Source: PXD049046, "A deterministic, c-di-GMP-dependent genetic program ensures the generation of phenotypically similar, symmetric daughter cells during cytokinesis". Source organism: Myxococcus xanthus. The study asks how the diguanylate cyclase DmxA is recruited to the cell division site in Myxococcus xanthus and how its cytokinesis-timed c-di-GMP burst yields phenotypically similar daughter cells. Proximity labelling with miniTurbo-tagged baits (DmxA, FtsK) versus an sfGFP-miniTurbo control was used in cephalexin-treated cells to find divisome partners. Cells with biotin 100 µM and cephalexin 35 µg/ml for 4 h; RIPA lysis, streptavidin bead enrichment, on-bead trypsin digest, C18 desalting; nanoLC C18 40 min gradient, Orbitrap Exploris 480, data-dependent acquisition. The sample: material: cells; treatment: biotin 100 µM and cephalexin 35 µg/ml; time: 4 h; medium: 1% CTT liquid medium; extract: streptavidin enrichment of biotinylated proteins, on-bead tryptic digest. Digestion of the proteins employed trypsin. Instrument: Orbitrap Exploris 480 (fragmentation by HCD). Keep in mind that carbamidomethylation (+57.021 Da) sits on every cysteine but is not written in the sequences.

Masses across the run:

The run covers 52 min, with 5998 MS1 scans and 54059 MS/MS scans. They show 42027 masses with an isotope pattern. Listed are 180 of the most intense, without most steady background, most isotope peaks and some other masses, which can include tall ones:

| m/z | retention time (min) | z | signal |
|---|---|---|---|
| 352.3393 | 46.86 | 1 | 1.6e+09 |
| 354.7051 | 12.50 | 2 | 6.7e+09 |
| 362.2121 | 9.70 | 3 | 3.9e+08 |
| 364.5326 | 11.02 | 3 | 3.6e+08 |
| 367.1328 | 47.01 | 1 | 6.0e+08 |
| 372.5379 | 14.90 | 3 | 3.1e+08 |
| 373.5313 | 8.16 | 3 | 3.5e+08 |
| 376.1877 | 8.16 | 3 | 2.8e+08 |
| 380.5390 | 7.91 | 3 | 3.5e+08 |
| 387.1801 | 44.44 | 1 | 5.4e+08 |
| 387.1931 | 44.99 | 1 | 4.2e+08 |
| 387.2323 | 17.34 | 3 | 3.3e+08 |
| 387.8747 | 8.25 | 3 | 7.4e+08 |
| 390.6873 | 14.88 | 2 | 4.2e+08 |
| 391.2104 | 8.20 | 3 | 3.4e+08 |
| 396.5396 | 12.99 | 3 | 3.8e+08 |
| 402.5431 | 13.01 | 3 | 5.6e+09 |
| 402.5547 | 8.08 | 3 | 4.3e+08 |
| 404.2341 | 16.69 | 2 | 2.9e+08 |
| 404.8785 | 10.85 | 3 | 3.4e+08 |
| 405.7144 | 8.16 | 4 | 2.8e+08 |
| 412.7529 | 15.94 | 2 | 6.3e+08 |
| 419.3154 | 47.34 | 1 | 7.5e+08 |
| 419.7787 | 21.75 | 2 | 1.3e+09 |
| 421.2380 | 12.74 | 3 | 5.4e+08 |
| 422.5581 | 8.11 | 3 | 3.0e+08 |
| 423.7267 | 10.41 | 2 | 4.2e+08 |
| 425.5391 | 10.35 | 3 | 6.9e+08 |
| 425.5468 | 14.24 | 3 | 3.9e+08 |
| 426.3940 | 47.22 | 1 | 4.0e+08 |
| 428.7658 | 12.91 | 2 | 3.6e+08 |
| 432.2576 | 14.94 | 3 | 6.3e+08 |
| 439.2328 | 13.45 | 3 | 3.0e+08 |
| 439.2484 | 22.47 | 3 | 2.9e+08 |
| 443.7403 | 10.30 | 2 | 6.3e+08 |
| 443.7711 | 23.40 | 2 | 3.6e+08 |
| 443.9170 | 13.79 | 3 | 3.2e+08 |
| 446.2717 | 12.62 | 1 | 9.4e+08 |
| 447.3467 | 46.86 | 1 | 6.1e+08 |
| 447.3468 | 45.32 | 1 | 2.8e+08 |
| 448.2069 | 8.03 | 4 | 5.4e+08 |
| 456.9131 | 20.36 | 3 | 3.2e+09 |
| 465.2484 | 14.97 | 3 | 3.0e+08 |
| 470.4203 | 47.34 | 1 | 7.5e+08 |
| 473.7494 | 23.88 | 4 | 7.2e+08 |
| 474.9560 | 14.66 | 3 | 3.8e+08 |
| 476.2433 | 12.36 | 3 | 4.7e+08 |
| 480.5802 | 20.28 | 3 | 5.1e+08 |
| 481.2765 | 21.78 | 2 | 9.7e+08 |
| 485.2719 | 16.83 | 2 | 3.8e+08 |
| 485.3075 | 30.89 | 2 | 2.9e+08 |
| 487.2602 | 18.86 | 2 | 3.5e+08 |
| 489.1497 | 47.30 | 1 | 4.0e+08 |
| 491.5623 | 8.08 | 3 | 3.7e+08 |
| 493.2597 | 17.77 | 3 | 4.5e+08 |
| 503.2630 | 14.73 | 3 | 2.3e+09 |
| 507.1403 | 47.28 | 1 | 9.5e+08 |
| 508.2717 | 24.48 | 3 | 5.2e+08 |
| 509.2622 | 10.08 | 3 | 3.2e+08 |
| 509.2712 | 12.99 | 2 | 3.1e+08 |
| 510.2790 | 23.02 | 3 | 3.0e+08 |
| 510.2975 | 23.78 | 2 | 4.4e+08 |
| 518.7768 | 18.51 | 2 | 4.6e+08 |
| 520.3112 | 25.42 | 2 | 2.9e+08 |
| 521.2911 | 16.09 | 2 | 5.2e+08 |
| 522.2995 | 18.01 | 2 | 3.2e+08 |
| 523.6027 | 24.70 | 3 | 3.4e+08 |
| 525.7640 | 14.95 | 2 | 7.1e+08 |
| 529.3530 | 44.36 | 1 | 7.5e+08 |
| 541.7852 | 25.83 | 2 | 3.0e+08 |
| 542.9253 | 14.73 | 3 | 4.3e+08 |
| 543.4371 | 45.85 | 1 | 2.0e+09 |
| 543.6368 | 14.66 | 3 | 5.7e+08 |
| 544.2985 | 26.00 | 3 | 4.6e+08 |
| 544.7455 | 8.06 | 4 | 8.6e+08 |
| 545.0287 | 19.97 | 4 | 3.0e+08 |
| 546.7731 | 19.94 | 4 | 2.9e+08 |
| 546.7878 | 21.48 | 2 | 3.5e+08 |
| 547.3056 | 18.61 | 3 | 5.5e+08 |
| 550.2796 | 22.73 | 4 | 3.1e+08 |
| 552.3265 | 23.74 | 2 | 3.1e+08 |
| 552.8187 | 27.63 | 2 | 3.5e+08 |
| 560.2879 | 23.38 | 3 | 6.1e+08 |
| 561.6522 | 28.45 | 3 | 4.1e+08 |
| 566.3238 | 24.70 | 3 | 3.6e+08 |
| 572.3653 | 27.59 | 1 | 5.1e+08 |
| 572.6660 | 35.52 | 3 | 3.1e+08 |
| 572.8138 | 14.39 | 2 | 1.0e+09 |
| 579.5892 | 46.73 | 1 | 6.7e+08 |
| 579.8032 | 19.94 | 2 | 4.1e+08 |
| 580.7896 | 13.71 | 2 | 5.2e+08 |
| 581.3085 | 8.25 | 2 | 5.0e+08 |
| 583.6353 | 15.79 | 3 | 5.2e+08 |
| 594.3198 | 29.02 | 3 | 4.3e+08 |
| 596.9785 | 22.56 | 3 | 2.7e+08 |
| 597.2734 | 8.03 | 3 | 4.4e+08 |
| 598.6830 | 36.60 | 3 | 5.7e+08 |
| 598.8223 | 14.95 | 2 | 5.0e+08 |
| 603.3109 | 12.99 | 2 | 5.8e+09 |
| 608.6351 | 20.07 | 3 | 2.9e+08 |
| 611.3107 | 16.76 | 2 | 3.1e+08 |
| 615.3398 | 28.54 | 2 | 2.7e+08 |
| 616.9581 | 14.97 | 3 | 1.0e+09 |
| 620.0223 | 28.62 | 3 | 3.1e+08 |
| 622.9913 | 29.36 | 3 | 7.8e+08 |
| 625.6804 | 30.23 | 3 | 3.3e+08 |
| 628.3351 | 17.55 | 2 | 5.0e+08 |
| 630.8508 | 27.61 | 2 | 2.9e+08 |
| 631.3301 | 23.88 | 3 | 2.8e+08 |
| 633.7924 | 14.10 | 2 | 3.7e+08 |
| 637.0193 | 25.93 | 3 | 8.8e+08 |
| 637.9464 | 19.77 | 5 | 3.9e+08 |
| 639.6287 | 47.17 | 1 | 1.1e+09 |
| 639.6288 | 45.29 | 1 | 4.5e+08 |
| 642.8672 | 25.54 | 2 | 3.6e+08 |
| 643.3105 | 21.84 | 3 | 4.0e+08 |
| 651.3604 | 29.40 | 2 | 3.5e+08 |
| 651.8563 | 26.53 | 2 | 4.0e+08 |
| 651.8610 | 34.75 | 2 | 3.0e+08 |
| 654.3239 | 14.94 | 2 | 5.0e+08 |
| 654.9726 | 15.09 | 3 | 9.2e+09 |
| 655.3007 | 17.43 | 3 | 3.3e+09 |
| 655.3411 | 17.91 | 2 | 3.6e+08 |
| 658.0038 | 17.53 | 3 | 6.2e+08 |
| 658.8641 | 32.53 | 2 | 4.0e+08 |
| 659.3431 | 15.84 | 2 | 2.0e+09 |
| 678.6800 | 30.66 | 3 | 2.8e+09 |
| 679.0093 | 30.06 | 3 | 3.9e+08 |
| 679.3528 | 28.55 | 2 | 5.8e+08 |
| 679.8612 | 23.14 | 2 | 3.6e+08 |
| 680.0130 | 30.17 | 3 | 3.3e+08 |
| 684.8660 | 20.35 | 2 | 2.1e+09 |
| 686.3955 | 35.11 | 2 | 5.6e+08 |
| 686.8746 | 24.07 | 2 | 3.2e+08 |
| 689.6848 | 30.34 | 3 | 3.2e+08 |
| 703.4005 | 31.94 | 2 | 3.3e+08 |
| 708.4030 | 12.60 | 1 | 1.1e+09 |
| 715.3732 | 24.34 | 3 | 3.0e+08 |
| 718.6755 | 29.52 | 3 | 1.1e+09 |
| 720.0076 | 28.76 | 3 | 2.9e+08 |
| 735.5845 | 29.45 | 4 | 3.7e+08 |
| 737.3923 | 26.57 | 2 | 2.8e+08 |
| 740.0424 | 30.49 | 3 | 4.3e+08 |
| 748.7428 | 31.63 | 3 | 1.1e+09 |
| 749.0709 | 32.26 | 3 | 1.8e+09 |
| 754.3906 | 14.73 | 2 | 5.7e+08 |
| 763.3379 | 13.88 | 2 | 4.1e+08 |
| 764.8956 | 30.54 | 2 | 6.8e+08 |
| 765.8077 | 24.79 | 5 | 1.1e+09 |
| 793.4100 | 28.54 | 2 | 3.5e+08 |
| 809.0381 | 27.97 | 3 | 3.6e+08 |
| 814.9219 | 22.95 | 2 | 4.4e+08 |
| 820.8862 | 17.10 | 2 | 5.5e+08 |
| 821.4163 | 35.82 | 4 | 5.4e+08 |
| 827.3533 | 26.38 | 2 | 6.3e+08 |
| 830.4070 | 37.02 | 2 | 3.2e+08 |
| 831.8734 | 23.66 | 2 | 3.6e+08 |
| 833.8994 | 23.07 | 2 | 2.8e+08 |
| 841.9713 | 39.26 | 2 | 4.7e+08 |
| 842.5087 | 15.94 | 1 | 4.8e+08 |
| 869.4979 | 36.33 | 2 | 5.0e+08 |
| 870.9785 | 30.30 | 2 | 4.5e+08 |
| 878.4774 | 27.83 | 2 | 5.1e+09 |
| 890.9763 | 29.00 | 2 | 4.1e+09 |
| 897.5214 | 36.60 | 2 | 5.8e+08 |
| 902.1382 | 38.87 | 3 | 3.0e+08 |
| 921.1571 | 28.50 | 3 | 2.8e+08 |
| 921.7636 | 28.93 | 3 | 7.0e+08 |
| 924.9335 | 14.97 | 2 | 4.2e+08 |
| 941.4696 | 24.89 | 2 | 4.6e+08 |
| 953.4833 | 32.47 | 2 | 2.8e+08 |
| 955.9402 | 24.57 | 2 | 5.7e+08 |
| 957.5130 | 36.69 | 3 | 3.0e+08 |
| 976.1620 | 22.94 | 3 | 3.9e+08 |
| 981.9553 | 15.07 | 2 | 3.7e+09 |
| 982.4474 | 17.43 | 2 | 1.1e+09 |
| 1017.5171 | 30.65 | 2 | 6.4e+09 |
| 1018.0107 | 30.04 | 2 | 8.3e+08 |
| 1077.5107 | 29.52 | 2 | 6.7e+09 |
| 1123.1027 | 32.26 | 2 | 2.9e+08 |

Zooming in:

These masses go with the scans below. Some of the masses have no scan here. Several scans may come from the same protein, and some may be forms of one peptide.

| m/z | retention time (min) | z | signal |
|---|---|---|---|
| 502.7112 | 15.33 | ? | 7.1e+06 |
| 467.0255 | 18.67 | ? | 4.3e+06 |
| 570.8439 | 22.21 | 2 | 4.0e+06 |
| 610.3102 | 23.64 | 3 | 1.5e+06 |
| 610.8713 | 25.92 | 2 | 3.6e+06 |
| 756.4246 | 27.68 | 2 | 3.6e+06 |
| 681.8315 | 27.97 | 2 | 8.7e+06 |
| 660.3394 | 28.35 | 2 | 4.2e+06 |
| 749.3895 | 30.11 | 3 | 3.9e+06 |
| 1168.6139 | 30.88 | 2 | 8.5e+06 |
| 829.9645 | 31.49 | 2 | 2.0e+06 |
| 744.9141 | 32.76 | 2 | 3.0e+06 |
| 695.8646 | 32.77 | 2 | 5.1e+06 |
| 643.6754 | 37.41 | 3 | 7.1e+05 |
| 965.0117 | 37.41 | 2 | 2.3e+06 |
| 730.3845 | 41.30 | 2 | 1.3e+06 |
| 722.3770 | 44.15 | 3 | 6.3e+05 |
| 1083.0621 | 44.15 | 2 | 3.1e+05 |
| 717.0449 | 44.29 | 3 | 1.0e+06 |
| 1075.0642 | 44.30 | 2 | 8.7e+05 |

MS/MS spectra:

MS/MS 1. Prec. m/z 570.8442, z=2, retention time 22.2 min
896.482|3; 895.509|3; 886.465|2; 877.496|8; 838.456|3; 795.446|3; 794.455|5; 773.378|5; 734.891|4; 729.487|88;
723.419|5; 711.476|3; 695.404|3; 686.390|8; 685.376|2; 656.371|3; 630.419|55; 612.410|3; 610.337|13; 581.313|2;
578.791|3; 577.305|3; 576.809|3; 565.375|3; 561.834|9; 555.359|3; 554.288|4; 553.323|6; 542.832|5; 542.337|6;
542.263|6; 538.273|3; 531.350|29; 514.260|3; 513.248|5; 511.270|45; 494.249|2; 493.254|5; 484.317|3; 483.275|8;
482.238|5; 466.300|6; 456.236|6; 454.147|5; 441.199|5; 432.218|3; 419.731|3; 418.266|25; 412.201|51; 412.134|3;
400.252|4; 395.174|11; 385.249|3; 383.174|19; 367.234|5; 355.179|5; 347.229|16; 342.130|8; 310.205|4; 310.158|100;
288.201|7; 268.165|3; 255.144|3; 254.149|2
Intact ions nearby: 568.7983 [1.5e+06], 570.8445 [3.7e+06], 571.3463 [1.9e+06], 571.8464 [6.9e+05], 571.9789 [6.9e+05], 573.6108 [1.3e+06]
Likeliest peptide: GK(bio)VVLATVK (confidence 90%)
Source protein: Methionine synthase (metH, Q1DAW7)
Interpreted peaks: 347.23 is y3; 395.17 is b2-NH3; 400.25 is y4-H2O; 412.20 is b2; 418.27 is y4; 483.28 is a3; 493.25 is b3-H2O; 511.27 is b3; 531.35 is y5; 542.34 is y8++; 561.83 is precursor-H2O++; 610.34 is b4; 612.41 is y6-H2O; 630.42 is y6; 711.48 is y7-H2O; 723.42 is b5; 729.49 is y7; 794.46 is b6; 877.50 is b7-H2O; 895.51 is b7

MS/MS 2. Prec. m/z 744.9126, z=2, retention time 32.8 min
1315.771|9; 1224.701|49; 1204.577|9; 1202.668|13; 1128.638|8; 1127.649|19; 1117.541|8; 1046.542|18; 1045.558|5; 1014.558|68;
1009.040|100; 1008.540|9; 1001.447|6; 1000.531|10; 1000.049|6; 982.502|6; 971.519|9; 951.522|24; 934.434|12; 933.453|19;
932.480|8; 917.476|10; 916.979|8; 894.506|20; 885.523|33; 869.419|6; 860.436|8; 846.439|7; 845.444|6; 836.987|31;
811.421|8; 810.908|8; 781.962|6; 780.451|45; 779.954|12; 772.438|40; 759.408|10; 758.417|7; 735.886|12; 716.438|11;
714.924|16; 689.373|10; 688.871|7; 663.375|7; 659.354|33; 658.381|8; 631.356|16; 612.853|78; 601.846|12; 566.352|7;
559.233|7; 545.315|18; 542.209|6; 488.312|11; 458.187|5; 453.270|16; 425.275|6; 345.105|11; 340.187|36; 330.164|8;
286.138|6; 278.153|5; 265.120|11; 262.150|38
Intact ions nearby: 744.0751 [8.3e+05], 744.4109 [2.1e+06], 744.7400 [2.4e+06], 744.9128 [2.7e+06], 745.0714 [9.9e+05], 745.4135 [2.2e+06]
Likeliest peptide: YTPLEIINGPLMK (confidence 99%)
Source protein: Methionine synthase (metH, Q1DAW7)
Interpreted peaks: 265.12 is b2; 278.15 is y2; 340.19 is int PLE; 453.27 is int PLEI; 545.32 is y5; 566.35 is int PLEII; 612.85 is y11++; 659.35 is y6; 663.38 is y12++; 772.44 is y7; 885.52 is y8; 1014.56 is y9; 1127.65 is y10; 1224.70 is y11

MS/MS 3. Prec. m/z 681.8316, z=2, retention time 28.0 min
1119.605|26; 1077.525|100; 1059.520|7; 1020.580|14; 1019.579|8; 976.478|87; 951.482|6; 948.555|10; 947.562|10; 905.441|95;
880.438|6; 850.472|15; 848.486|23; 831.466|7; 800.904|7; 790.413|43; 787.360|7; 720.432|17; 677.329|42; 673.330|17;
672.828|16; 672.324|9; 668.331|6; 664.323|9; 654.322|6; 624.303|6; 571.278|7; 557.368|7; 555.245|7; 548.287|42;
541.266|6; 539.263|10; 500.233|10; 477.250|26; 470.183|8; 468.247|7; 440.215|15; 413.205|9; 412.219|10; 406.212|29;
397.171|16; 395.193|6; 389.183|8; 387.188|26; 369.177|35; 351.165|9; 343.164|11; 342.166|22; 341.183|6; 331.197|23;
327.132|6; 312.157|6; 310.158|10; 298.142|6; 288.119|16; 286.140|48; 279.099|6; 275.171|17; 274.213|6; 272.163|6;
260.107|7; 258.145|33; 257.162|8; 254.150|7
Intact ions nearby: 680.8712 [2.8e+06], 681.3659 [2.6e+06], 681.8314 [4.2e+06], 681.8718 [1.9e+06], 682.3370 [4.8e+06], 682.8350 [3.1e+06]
Likeliest peptide: DGLTADLEAAMQK (confidence 99%)
Source protein: Methionine synthase (metH, Q1DAW7)
Interpreted peaks: 254.15 is int GLT-H2O; 257.16 is y2-H2O; 258.15 is a3; 260.11 is int MQ; 272.16 is int GLT; 275.17 is y2; 286.14 is b3; 288.12 is int TAD; 369.18 is b4-H2O; 387.19 is b4; 389.18 is y3-NH3; 406.21 is y3; 440.22 is b5-H2O; 477.25 is y4; 539.26 is y10++; 548.29 is y5; 555.25 is b6-H2O; 668.33 is b7-H2O; 672.83 is precursor-H2O++; 673.33 is precursor-H2O++ isotope; 677.33 is y6; 790.41 is y7; 905.44 is y8; 976.48 is y9; 1059.52 is y10-H2O; 1077.53 is y10
Probable co-eluting peptide: ELGDVQYLLSPK/2 at m/z 681.37, with 331.20 is y3; 557.37 is y5; 720.43 is y6; 848.49 is y7; 947.56 is y8; 1119.61 is y10

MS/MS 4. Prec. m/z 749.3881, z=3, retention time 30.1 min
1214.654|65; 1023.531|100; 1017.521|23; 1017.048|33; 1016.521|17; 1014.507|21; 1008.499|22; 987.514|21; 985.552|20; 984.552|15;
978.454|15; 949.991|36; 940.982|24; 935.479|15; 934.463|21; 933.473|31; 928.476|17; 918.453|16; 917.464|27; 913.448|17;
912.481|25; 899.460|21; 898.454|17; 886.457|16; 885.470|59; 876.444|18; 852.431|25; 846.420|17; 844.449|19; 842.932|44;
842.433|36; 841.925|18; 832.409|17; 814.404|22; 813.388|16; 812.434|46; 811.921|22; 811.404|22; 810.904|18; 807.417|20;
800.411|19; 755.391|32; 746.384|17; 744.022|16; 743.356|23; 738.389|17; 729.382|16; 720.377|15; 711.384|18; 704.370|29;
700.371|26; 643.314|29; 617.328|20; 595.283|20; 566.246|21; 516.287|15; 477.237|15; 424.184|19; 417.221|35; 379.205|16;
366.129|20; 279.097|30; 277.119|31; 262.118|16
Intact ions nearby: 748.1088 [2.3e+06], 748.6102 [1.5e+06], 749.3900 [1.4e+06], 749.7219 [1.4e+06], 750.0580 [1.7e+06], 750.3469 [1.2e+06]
Likeliest peptide: TVFEFIASHPALGTASTVGAGGR (confidence 99%)
Source protein: Histidine--tRNA ligase (hisS, A0AAE6G0K8)
Interpreted peaks: 379.21 is y9-H2O++; 417.22 is y5; 424.18 is int FEF; 477.24 is b4; 516.29 is y6; 617.33 is y7; 704.37 is y8; 746.38 is y17-H2O++; 755.39 is y17++; 811.92 is y18++; 876.44 is y10; 885.47 is y19++; 933.47 is y11; 940.98 is y20-H2O++; 949.99 is y20++; 1014.51 is b9-H2O; 1023.53 is y21++; 1214.65 is y14

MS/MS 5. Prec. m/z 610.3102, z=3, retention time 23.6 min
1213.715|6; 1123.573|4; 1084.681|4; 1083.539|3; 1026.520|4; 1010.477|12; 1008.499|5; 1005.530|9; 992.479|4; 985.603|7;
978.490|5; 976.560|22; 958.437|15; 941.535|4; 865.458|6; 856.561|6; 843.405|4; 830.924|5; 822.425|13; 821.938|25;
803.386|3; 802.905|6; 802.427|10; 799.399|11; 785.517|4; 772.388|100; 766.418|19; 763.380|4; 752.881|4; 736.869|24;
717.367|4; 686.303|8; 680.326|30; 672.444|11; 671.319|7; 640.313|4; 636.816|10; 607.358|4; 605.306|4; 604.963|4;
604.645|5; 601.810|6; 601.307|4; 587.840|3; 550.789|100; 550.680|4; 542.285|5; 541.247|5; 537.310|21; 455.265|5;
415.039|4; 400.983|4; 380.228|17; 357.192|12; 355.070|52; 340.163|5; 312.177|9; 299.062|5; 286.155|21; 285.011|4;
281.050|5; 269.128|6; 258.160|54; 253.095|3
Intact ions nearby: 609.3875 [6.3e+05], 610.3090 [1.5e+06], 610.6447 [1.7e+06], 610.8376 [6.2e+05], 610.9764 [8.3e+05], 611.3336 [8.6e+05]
Likeliest peptide: WVALSGDPEDIRVTDR (confidence 90%)
Source protein: Urocanate hydratase (hutU, A0A7Y4IFI8)
Interpreted peaks: 258.16 is a2; 286.16 is b2; 357.19 is b3; 380.23 is y6++; 550.79 is y9++; 636.82 is y11++; 671.32 is y12-H2O++; 680.33 is y12++; 736.87 is y13++; 763.38 is y14-H2O++; 772.39 is y14++; 1083.54 is y9-NH3
Probable co-eluting peptide: LREDGDLLNYVNDHR/3 at m/z 610.30, with 312.18 is y2; 541.25 is y4; 640.31 is y5; 799.40 is b7; 1026.52 is b9

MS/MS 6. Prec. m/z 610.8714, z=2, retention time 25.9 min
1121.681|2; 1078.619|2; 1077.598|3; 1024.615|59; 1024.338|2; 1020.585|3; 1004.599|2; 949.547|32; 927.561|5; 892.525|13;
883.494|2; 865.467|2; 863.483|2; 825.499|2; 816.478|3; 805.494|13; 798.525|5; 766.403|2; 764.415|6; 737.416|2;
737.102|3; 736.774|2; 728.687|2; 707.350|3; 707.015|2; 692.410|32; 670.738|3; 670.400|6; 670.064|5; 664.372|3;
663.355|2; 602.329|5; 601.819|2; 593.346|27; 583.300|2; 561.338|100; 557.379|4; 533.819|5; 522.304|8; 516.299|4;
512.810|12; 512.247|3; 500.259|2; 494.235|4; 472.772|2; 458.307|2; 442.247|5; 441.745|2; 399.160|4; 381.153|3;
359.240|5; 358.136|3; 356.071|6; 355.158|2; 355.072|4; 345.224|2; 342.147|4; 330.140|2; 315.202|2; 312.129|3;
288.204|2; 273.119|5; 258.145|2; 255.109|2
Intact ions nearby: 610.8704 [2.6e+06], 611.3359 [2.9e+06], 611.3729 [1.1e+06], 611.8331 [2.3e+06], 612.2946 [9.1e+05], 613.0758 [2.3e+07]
Likeliest peptide: VPPEQLVLAVR (confidence 99%)
Source protein: Methionine synthase (metH, Q1DAW7)
Interpreted peaks: 345.22 is y3; 355.16 is int PEQ; 458.31 is y4; 512.81 is y9++; 557.38 is y5; 561.34 is y10++; 664.37 is b6; 798.53 is y7; 927.56 is y8; 1024.62 is y9; 1121.68 is y10
Probable co-eluting peptide: GSGAGSLVAYALR/2 at m/z 611.33, with 273.12 is b4; 288.20 is y2; 330.14 is b5; 359.24 is y3; 522.30 is y4; 692.41 is y6; 805.49 is y7; 892.53 is y8; 949.55 is y9; 1020.59 is y10

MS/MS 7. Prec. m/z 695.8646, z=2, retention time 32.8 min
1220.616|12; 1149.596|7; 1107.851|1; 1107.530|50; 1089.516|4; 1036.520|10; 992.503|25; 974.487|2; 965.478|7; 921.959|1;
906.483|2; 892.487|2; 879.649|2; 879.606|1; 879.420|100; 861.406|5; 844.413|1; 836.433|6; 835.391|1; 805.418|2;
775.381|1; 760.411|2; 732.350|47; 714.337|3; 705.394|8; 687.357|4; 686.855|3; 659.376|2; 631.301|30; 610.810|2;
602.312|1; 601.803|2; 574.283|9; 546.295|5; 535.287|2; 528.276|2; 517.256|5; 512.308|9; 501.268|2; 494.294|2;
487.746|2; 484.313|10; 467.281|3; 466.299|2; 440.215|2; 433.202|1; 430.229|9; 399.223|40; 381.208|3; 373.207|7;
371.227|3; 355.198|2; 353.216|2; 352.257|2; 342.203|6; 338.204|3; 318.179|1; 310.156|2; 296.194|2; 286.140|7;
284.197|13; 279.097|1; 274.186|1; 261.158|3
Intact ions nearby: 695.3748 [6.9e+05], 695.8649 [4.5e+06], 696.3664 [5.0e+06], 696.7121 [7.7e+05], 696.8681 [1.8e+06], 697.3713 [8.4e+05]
Likeliest peptide: GLLDIFTGGSGPEK (confidence 99%)
Source protein: HEAT repeat domain-containing protein (Q8KRC8)
Interpreted peaks: 261.16 is int IF; 284.20 is b3; 342.20 is int LLD; 355.20 is y3-H2O; 371.23 is a4; 373.21 is y3; 381.21 is b4-H2O; 399.22 is b4; 430.23 is y4; 440.22 is y9++; 484.31 is a5; 487.75 is y10-H2O++; 494.29 is b5-H2O; 512.31 is b5; 517.26 is y5; 574.28 is y6; 601.80 is y12-H2O++; 610.81 is y12++; 631.30 is y7; 659.38 is b6; 686.86 is precursor-H2O++; 687.36 is precursor-NH3++; 714.34 is y8-H2O; 732.35 is y8; 861.41 is y9-H2O; 879.42 is y9; 974.49 is y10-H2O; 992.50 is y10; 1089.52 is y11-H2O; 1107.53 is y11; 1220.62 is y12
Probable co-eluting peptide: EILAEMGLSLGMK/2 at m/z 696.37, with 535.29 is y5; 705.39 is y7; 836.43 is y8; 965.48 is y9; 1036.52 is y10; 1149.60 is y11

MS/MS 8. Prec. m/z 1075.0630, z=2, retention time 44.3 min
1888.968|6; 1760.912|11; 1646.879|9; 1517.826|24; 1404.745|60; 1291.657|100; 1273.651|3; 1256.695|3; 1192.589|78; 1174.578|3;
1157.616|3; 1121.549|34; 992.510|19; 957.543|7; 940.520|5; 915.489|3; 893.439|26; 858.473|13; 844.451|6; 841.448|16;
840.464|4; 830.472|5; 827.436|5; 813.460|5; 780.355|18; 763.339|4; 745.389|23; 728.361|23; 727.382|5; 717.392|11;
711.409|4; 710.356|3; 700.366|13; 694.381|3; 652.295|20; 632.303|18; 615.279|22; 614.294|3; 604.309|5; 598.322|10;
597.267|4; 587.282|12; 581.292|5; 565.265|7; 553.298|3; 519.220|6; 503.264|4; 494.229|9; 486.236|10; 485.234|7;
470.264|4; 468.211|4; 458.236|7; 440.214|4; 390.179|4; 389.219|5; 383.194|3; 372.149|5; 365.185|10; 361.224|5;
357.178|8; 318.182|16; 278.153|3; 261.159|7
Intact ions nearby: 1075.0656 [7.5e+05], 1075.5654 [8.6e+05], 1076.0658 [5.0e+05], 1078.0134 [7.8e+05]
Likeliest peptide: LFGANELIVAEVLQSAESMK (confidence 99%)
Source protein: Methionine synthase (metH, Q1DAW7)
Interpreted peaks: 261.16 is b2; 278.15 is y2; 318.18 is b3; 357.18 is int NEL; 361.22 is a4; 365.19 is y3; 372.15 is int GANE; 389.22 is b4; 390.18 is int FGAN; 470.26 is int NELI; 486.24 is b5-NH3; 494.23 is y4; 503.26 is b5; 565.27 is y5; 604.31 is a6; 614.29 is b6-H2O; 615.28 is b6-NH3; 632.30 is b6; 652.30 is y6; 717.39 is a7; 727.38 is b7-H2O; 728.36 is b7-NH3; 745.39 is b7; 780.36 is y7; 840.46 is b8-H2O; 841.45 is b8-NH3; 858.47 is b8; 893.44 is y8; 940.52 is b9-NH3; 957.54 is b9; 992.51 is y9; 1121.55 is y10; 1157.62 is b11; 1174.58 is y11-H2O; 1192.59 is y11; 1256.70 is b12; 1273.65 is y12-H2O; 1291.66 is y12; 1404.75 is y13; 1517.83 is y14; 1646.88 is y15; 1760.91 is y16; 1888.97 is y18

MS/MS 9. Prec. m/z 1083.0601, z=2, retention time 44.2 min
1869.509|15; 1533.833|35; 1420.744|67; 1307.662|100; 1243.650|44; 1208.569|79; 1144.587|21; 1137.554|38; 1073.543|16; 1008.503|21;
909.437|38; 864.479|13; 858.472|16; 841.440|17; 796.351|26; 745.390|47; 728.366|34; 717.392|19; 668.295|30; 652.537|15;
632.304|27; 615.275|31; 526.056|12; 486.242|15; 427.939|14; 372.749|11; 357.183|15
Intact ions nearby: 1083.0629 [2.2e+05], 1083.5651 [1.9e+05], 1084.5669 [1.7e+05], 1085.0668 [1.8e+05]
Compared with scan 8, this peptide measures about 15.99 Da heavier. The peaks in common include scan 8's b6, b7 and b8. Shifted by that mass: that scan's y6 to 668.30, y7 to 796.35, y8 to 909.44, y9 to 1008.50, y10 to 1137.55.
Likeliest peptide: LFGANELIVAEVLQSAESM(ox)K (confidence 90%)
Source protein: Methionine synthase (metH, Q1DAW7)
Interpreted peaks: 486.24 is b5-NH3; 615.28 is b6-NH3; 632.30 is b6; 668.30 is y6; 717.39 is a7; 728.37 is b7-NH3; 745.39 is b7; 796.35 is y7; 841.44 is b8-NH3; 858.47 is b8; 909.44 is y8; 1008.50 is y9; 1073.54 is y10-CH4SO; 1137.55 is y10; 1144.59 is y11-CH4SO; 1208.57 is y11; 1243.65 is y12-CH4SO; 1307.66 is y12; 1420.74 is y13; 1533.83 is y14

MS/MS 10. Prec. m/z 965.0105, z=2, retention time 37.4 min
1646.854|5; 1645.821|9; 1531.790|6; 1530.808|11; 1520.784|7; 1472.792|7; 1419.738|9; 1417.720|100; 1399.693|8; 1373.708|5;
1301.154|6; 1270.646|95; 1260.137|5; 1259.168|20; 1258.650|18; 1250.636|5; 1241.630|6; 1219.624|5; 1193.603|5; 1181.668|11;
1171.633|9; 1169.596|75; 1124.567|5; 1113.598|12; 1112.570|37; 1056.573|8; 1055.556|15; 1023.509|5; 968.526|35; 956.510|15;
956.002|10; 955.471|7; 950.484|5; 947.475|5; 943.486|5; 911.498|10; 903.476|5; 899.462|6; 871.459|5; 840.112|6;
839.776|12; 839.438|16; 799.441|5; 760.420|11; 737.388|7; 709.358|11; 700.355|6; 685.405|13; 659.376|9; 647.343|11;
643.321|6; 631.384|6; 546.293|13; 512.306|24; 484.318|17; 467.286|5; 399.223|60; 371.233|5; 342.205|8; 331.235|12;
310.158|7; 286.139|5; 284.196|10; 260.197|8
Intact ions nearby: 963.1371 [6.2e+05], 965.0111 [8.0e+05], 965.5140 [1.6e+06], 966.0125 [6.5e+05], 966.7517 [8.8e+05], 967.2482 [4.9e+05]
Relative to scan 7, the neutral mass is about 538.29 Da heavier. The peaks in common include that scan's b3, b4, b5 and b6. Shifted by that mass: scan 7's y3 to 911.50 (y6 here), y4 to 968.53 (y7 here), y5 to 1055.56 (y8 here), y6 to 1112.57 (y9 here), y7 to 1169.60 (y10 here).
Likeliest peptide: GLLDIFTGGSGPEK(bio)ALK (confidence 90%)
Source protein: HEAT repeat domain-containing protein (Q8KRC8)
Interpreted peaks: 260.20 is y2; 284.20 is b3; 331.24 is y3; 342.21 is int LLD; 399.22 is b4; 512.31 is b5; 631.38 is a6; 659.38 is b6; 685.41 is y4; 700.36 is y12-H2O++; 709.36 is y12++; 760.42 is b7; 799.44 is b8-H2O; 911.50 is y6; 943.49 is b10-H2O; 956.00 is precursor-H2O++; 956.51 is precursor-H2O++ isotope; 968.53 is y7; 1055.56 is y8; 1112.57 is y9; 1169.60 is y10; 1270.65 is y11; 1399.69 is y12-H2O; 1417.72 is y12; 1530.81 is y13; 1645.82 is y14

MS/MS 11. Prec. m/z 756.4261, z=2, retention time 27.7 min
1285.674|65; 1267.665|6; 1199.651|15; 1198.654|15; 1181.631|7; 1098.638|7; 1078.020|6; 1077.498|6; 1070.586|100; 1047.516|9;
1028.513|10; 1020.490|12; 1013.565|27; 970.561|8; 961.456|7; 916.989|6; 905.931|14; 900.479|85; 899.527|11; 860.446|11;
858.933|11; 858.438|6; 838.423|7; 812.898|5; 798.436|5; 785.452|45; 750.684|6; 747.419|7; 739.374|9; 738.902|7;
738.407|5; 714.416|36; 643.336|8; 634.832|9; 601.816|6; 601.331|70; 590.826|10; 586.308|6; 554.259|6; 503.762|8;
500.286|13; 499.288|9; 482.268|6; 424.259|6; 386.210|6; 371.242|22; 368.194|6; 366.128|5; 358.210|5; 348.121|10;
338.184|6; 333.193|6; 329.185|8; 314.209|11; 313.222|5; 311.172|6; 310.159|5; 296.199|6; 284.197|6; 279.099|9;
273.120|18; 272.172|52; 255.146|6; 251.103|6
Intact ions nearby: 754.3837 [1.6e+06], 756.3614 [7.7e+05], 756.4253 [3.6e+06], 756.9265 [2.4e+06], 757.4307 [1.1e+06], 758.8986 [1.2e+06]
Likeliest peptide: LLSQGLDAITEVPR (confidence 99%)
Source protein: Polyketide synthase (MXAN_4528, Q1D3S7)
Interpreted peaks: 255.15 is y2-NH3; 272.17 is y2; 273.12 is int SQG; 296.20 is b3-H2O; 311.17 is int LSQ-H2O; 314.21 is b3; 329.19 is int LSQ; 371.24 is y3; 424.26 is b4-H2O; 499.29 is b5; 500.29 is y4; 590.83 is y11-H2O++; 601.33 is y5; 634.83 is y12-NH3++; 643.34 is y12++; 714.42 is y6; 747.42 is precursor-H2O++; 785.45 is y7; 798.44 is b8; 900.48 is y8; 1013.57 is y9; 1070.59 is y10; 1198.65 is y11; 1199.65 is y11 isotope; 1267.67 is y12-H2O; 1285.67 is y12

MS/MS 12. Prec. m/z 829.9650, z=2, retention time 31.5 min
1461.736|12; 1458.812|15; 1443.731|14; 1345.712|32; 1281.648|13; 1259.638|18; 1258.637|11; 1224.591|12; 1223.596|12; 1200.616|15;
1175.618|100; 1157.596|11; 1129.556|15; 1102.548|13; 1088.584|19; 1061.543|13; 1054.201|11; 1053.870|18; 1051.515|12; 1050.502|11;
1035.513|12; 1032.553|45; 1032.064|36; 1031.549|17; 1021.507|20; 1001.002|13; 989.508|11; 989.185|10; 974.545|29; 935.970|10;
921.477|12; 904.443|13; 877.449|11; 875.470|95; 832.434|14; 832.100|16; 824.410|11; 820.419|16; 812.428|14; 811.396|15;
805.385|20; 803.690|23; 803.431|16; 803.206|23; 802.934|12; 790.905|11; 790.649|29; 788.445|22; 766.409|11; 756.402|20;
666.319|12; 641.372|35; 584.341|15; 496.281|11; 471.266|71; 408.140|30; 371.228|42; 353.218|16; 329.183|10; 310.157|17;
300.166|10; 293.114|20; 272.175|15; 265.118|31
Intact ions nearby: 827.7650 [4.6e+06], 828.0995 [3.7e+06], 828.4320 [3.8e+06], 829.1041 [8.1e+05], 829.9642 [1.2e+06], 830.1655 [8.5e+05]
Likeliest peptide: TVLGISNVSFGLPAAGR (confidence 99%)
Source protein: Methionine synthase (metH, Q1DAW7)
Interpreted peaks: 353.22 is b4-H2O; 371.23 is b4; 471.27 is y5; 584.34 is y6; 641.37 is y7; 788.45 is y8; 875.47 is y9; 974.55 is y10; 1088.58 is y11; 1157.60 is y12-H2O; 1175.62 is y12; 1345.71 is y14; 1458.81 is y15

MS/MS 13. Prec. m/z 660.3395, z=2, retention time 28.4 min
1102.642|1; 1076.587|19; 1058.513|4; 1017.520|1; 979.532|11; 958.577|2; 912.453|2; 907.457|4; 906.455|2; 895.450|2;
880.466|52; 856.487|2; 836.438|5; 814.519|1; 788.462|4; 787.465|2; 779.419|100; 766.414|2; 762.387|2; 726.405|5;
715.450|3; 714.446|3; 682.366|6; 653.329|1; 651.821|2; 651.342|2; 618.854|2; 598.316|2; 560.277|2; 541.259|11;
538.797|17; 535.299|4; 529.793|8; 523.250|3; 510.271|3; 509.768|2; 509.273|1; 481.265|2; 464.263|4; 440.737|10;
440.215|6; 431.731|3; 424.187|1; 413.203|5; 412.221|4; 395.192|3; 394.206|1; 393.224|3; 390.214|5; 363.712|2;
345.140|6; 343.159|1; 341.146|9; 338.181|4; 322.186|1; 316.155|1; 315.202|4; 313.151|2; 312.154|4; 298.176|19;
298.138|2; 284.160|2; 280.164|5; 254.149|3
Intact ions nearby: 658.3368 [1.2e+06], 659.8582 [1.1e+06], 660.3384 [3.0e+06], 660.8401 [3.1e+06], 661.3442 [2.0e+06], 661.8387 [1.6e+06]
Likeliest peptide: GADPVTPFAAAFR (confidence 99%)
Source protein: Methionine synthase (metH, Q1DAW7)
Interpreted peaks: 280.16 is int PVT-H2O; 298.18 is int PVT; 312.15 is int DPV; 313.15 is a4; 322.19 is y2; 341.15 is b4; 390.21 is y7++; 393.22 is y3; 412.22 is a5; 413.20 is int DPVT; 431.73 is y8-H2O++; 440.22 is b5; 440.74 is y8++; 464.26 is y4; 481.27 is y9-H2O++; 523.25 is b6-H2O; 529.79 is y10-H2O++; 535.30 is y5; 538.80 is y10++; 541.26 is b6; 651.34 is precursor-H2O++; 651.82 is precursor-NH3++; 682.37 is y6; 762.39 is y7-NH3; 779.42 is y7; 880.47 is y8; 979.53 is y9; 1076.59 is y10

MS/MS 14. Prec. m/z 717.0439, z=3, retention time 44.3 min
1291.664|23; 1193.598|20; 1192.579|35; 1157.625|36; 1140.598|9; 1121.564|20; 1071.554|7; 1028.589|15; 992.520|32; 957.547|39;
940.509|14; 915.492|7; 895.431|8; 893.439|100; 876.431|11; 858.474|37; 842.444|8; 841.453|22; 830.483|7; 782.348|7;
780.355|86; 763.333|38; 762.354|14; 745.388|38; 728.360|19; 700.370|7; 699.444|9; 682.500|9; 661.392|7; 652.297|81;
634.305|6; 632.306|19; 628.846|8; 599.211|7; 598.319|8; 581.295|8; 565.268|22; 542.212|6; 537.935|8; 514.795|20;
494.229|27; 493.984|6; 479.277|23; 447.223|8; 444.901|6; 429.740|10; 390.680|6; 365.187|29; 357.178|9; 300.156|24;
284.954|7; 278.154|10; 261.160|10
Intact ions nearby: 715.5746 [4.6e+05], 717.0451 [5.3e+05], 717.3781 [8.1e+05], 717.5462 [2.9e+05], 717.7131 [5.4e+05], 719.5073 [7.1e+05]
The same neutral mass as scan 8, in a different charge state and at about the same time. The peaks in common include that scan's y5, y6, y7, y8, y9, y10, y11 and y12.
Likeliest peptide: LFGANELIVAEVLQSAESMK (confidence 99%)
Source protein: Methionine synthase (metH, Q1DAW7)
Interpreted peaks: 261.16 is b2; 278.15 is y2; 300.16 is int VAE; 357.18 is int NEL; 365.19 is y3; 390.68 is y7++; 447.22 is y8++; 494.23 is y4; 565.27 is y5; 632.31 is b6; 652.30 is y6; 728.36 is b7-NH3; 745.39 is b7; 762.35 is y7-H2O; 763.33 is y7-NH3; 780.36 is y7; 830.48 is a8; 841.45 is b8-NH3; 858.47 is b8; 876.43 is y8-NH3; 893.44 is y8; 940.51 is b9-NH3; 957.55 is b9; 992.52 is y9; 1028.59 is b10; 1121.56 is y10; 1140.60 is b11-NH3; 1157.63 is b11; 1192.58 is y11; 1291.66 is y12

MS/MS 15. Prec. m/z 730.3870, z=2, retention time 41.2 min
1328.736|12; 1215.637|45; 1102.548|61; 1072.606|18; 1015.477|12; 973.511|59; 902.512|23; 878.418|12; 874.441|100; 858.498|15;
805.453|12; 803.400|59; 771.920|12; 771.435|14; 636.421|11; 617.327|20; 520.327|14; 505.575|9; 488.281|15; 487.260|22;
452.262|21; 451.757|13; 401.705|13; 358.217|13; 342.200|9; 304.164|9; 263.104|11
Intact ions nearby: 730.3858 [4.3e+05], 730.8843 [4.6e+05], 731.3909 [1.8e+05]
Likeliest peptide: MLLEVAWEALER (confidence 99%)
Source protein: Polyketide synthase (MXAN_4528, Q1D3S7)
Interpreted peaks: 304.16 is y2; 342.20 is int LEV; 358.22 is b3; 487.26 is b4; 488.28 is y4; 617.33 is y5; 803.40 is y6; 874.44 is y7; 973.51 is y8; 1102.55 is y9; 1215.64 is y10; 1328.74 is y11

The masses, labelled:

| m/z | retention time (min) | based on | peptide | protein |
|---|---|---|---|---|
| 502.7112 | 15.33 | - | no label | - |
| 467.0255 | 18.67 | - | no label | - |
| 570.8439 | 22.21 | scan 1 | GK(bio)VVLATVK | metH |
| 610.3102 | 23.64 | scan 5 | WVALSGDPEDIRVTDR | hutU |
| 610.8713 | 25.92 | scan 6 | VPPEQLVLAVR | metH |
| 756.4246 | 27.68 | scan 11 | LLSQGLDAITEVPR | Polyketide synthase (Q1D3S7) |
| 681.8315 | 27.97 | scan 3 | DGLTADLEAAMQK | metH |
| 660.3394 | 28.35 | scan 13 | GADPVTPFAAAFR | metH |
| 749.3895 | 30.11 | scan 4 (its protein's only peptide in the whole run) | TVFEFIASHPALGTASTVGAGGR | hisS (rests on one peptide) |
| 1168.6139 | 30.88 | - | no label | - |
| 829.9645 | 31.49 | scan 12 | TVLGISNVSFGLPAAGR | metH |
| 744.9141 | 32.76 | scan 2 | YTPLEIINGPLMK | metH |
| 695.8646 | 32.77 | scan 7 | GLLDIFTGGSGPEK | HEAT repeat domain-containing protein (Q8KRC8) |
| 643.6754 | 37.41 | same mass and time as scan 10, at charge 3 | GLLDIFTGGSGPEK(bio)ALK | HEAT repeat domain-containing protein (Q8KRC8) |
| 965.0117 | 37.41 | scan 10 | GLLDIFTGGSGPEK(bio)ALK | HEAT repeat domain-containing protein (Q8KRC8) |
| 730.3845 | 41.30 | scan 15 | MLLEVAWEALER | Polyketide synthase (Q1D3S7) |
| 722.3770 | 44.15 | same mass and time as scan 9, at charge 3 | LFGANELIVAEVLQSAESM(ox)K | metH |
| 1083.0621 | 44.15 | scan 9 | LFGANELIVAEVLQSAESM(ox)K | metH |
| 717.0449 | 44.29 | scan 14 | LFGANELIVAEVLQSAESMK | metH |
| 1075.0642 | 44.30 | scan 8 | LFGANELIVAEVLQSAESMK | metH |

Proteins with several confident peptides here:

- Scans 1, 2, 3, 6, 8, 9, 12, 13 and 14: 7 peptides of Methionine synthase (metH, Q1DAW7). These scans cover residues 533-549, 597-609, 637-662, 670-689, 708-716 and 745-755 of its 1152 residues.
- Scans 7 and 10: 2 peptides of HEAT repeat domain-containing protein (Q8KRC8). These scans cover residues 2-18 of its 243 residues.
- Scans 11 and 15: 2 peptides of Polyketide synthase (MXAN_4528, Q1D3S7). These scans cover residues 61-74 and 128-139 of its 1857 residues.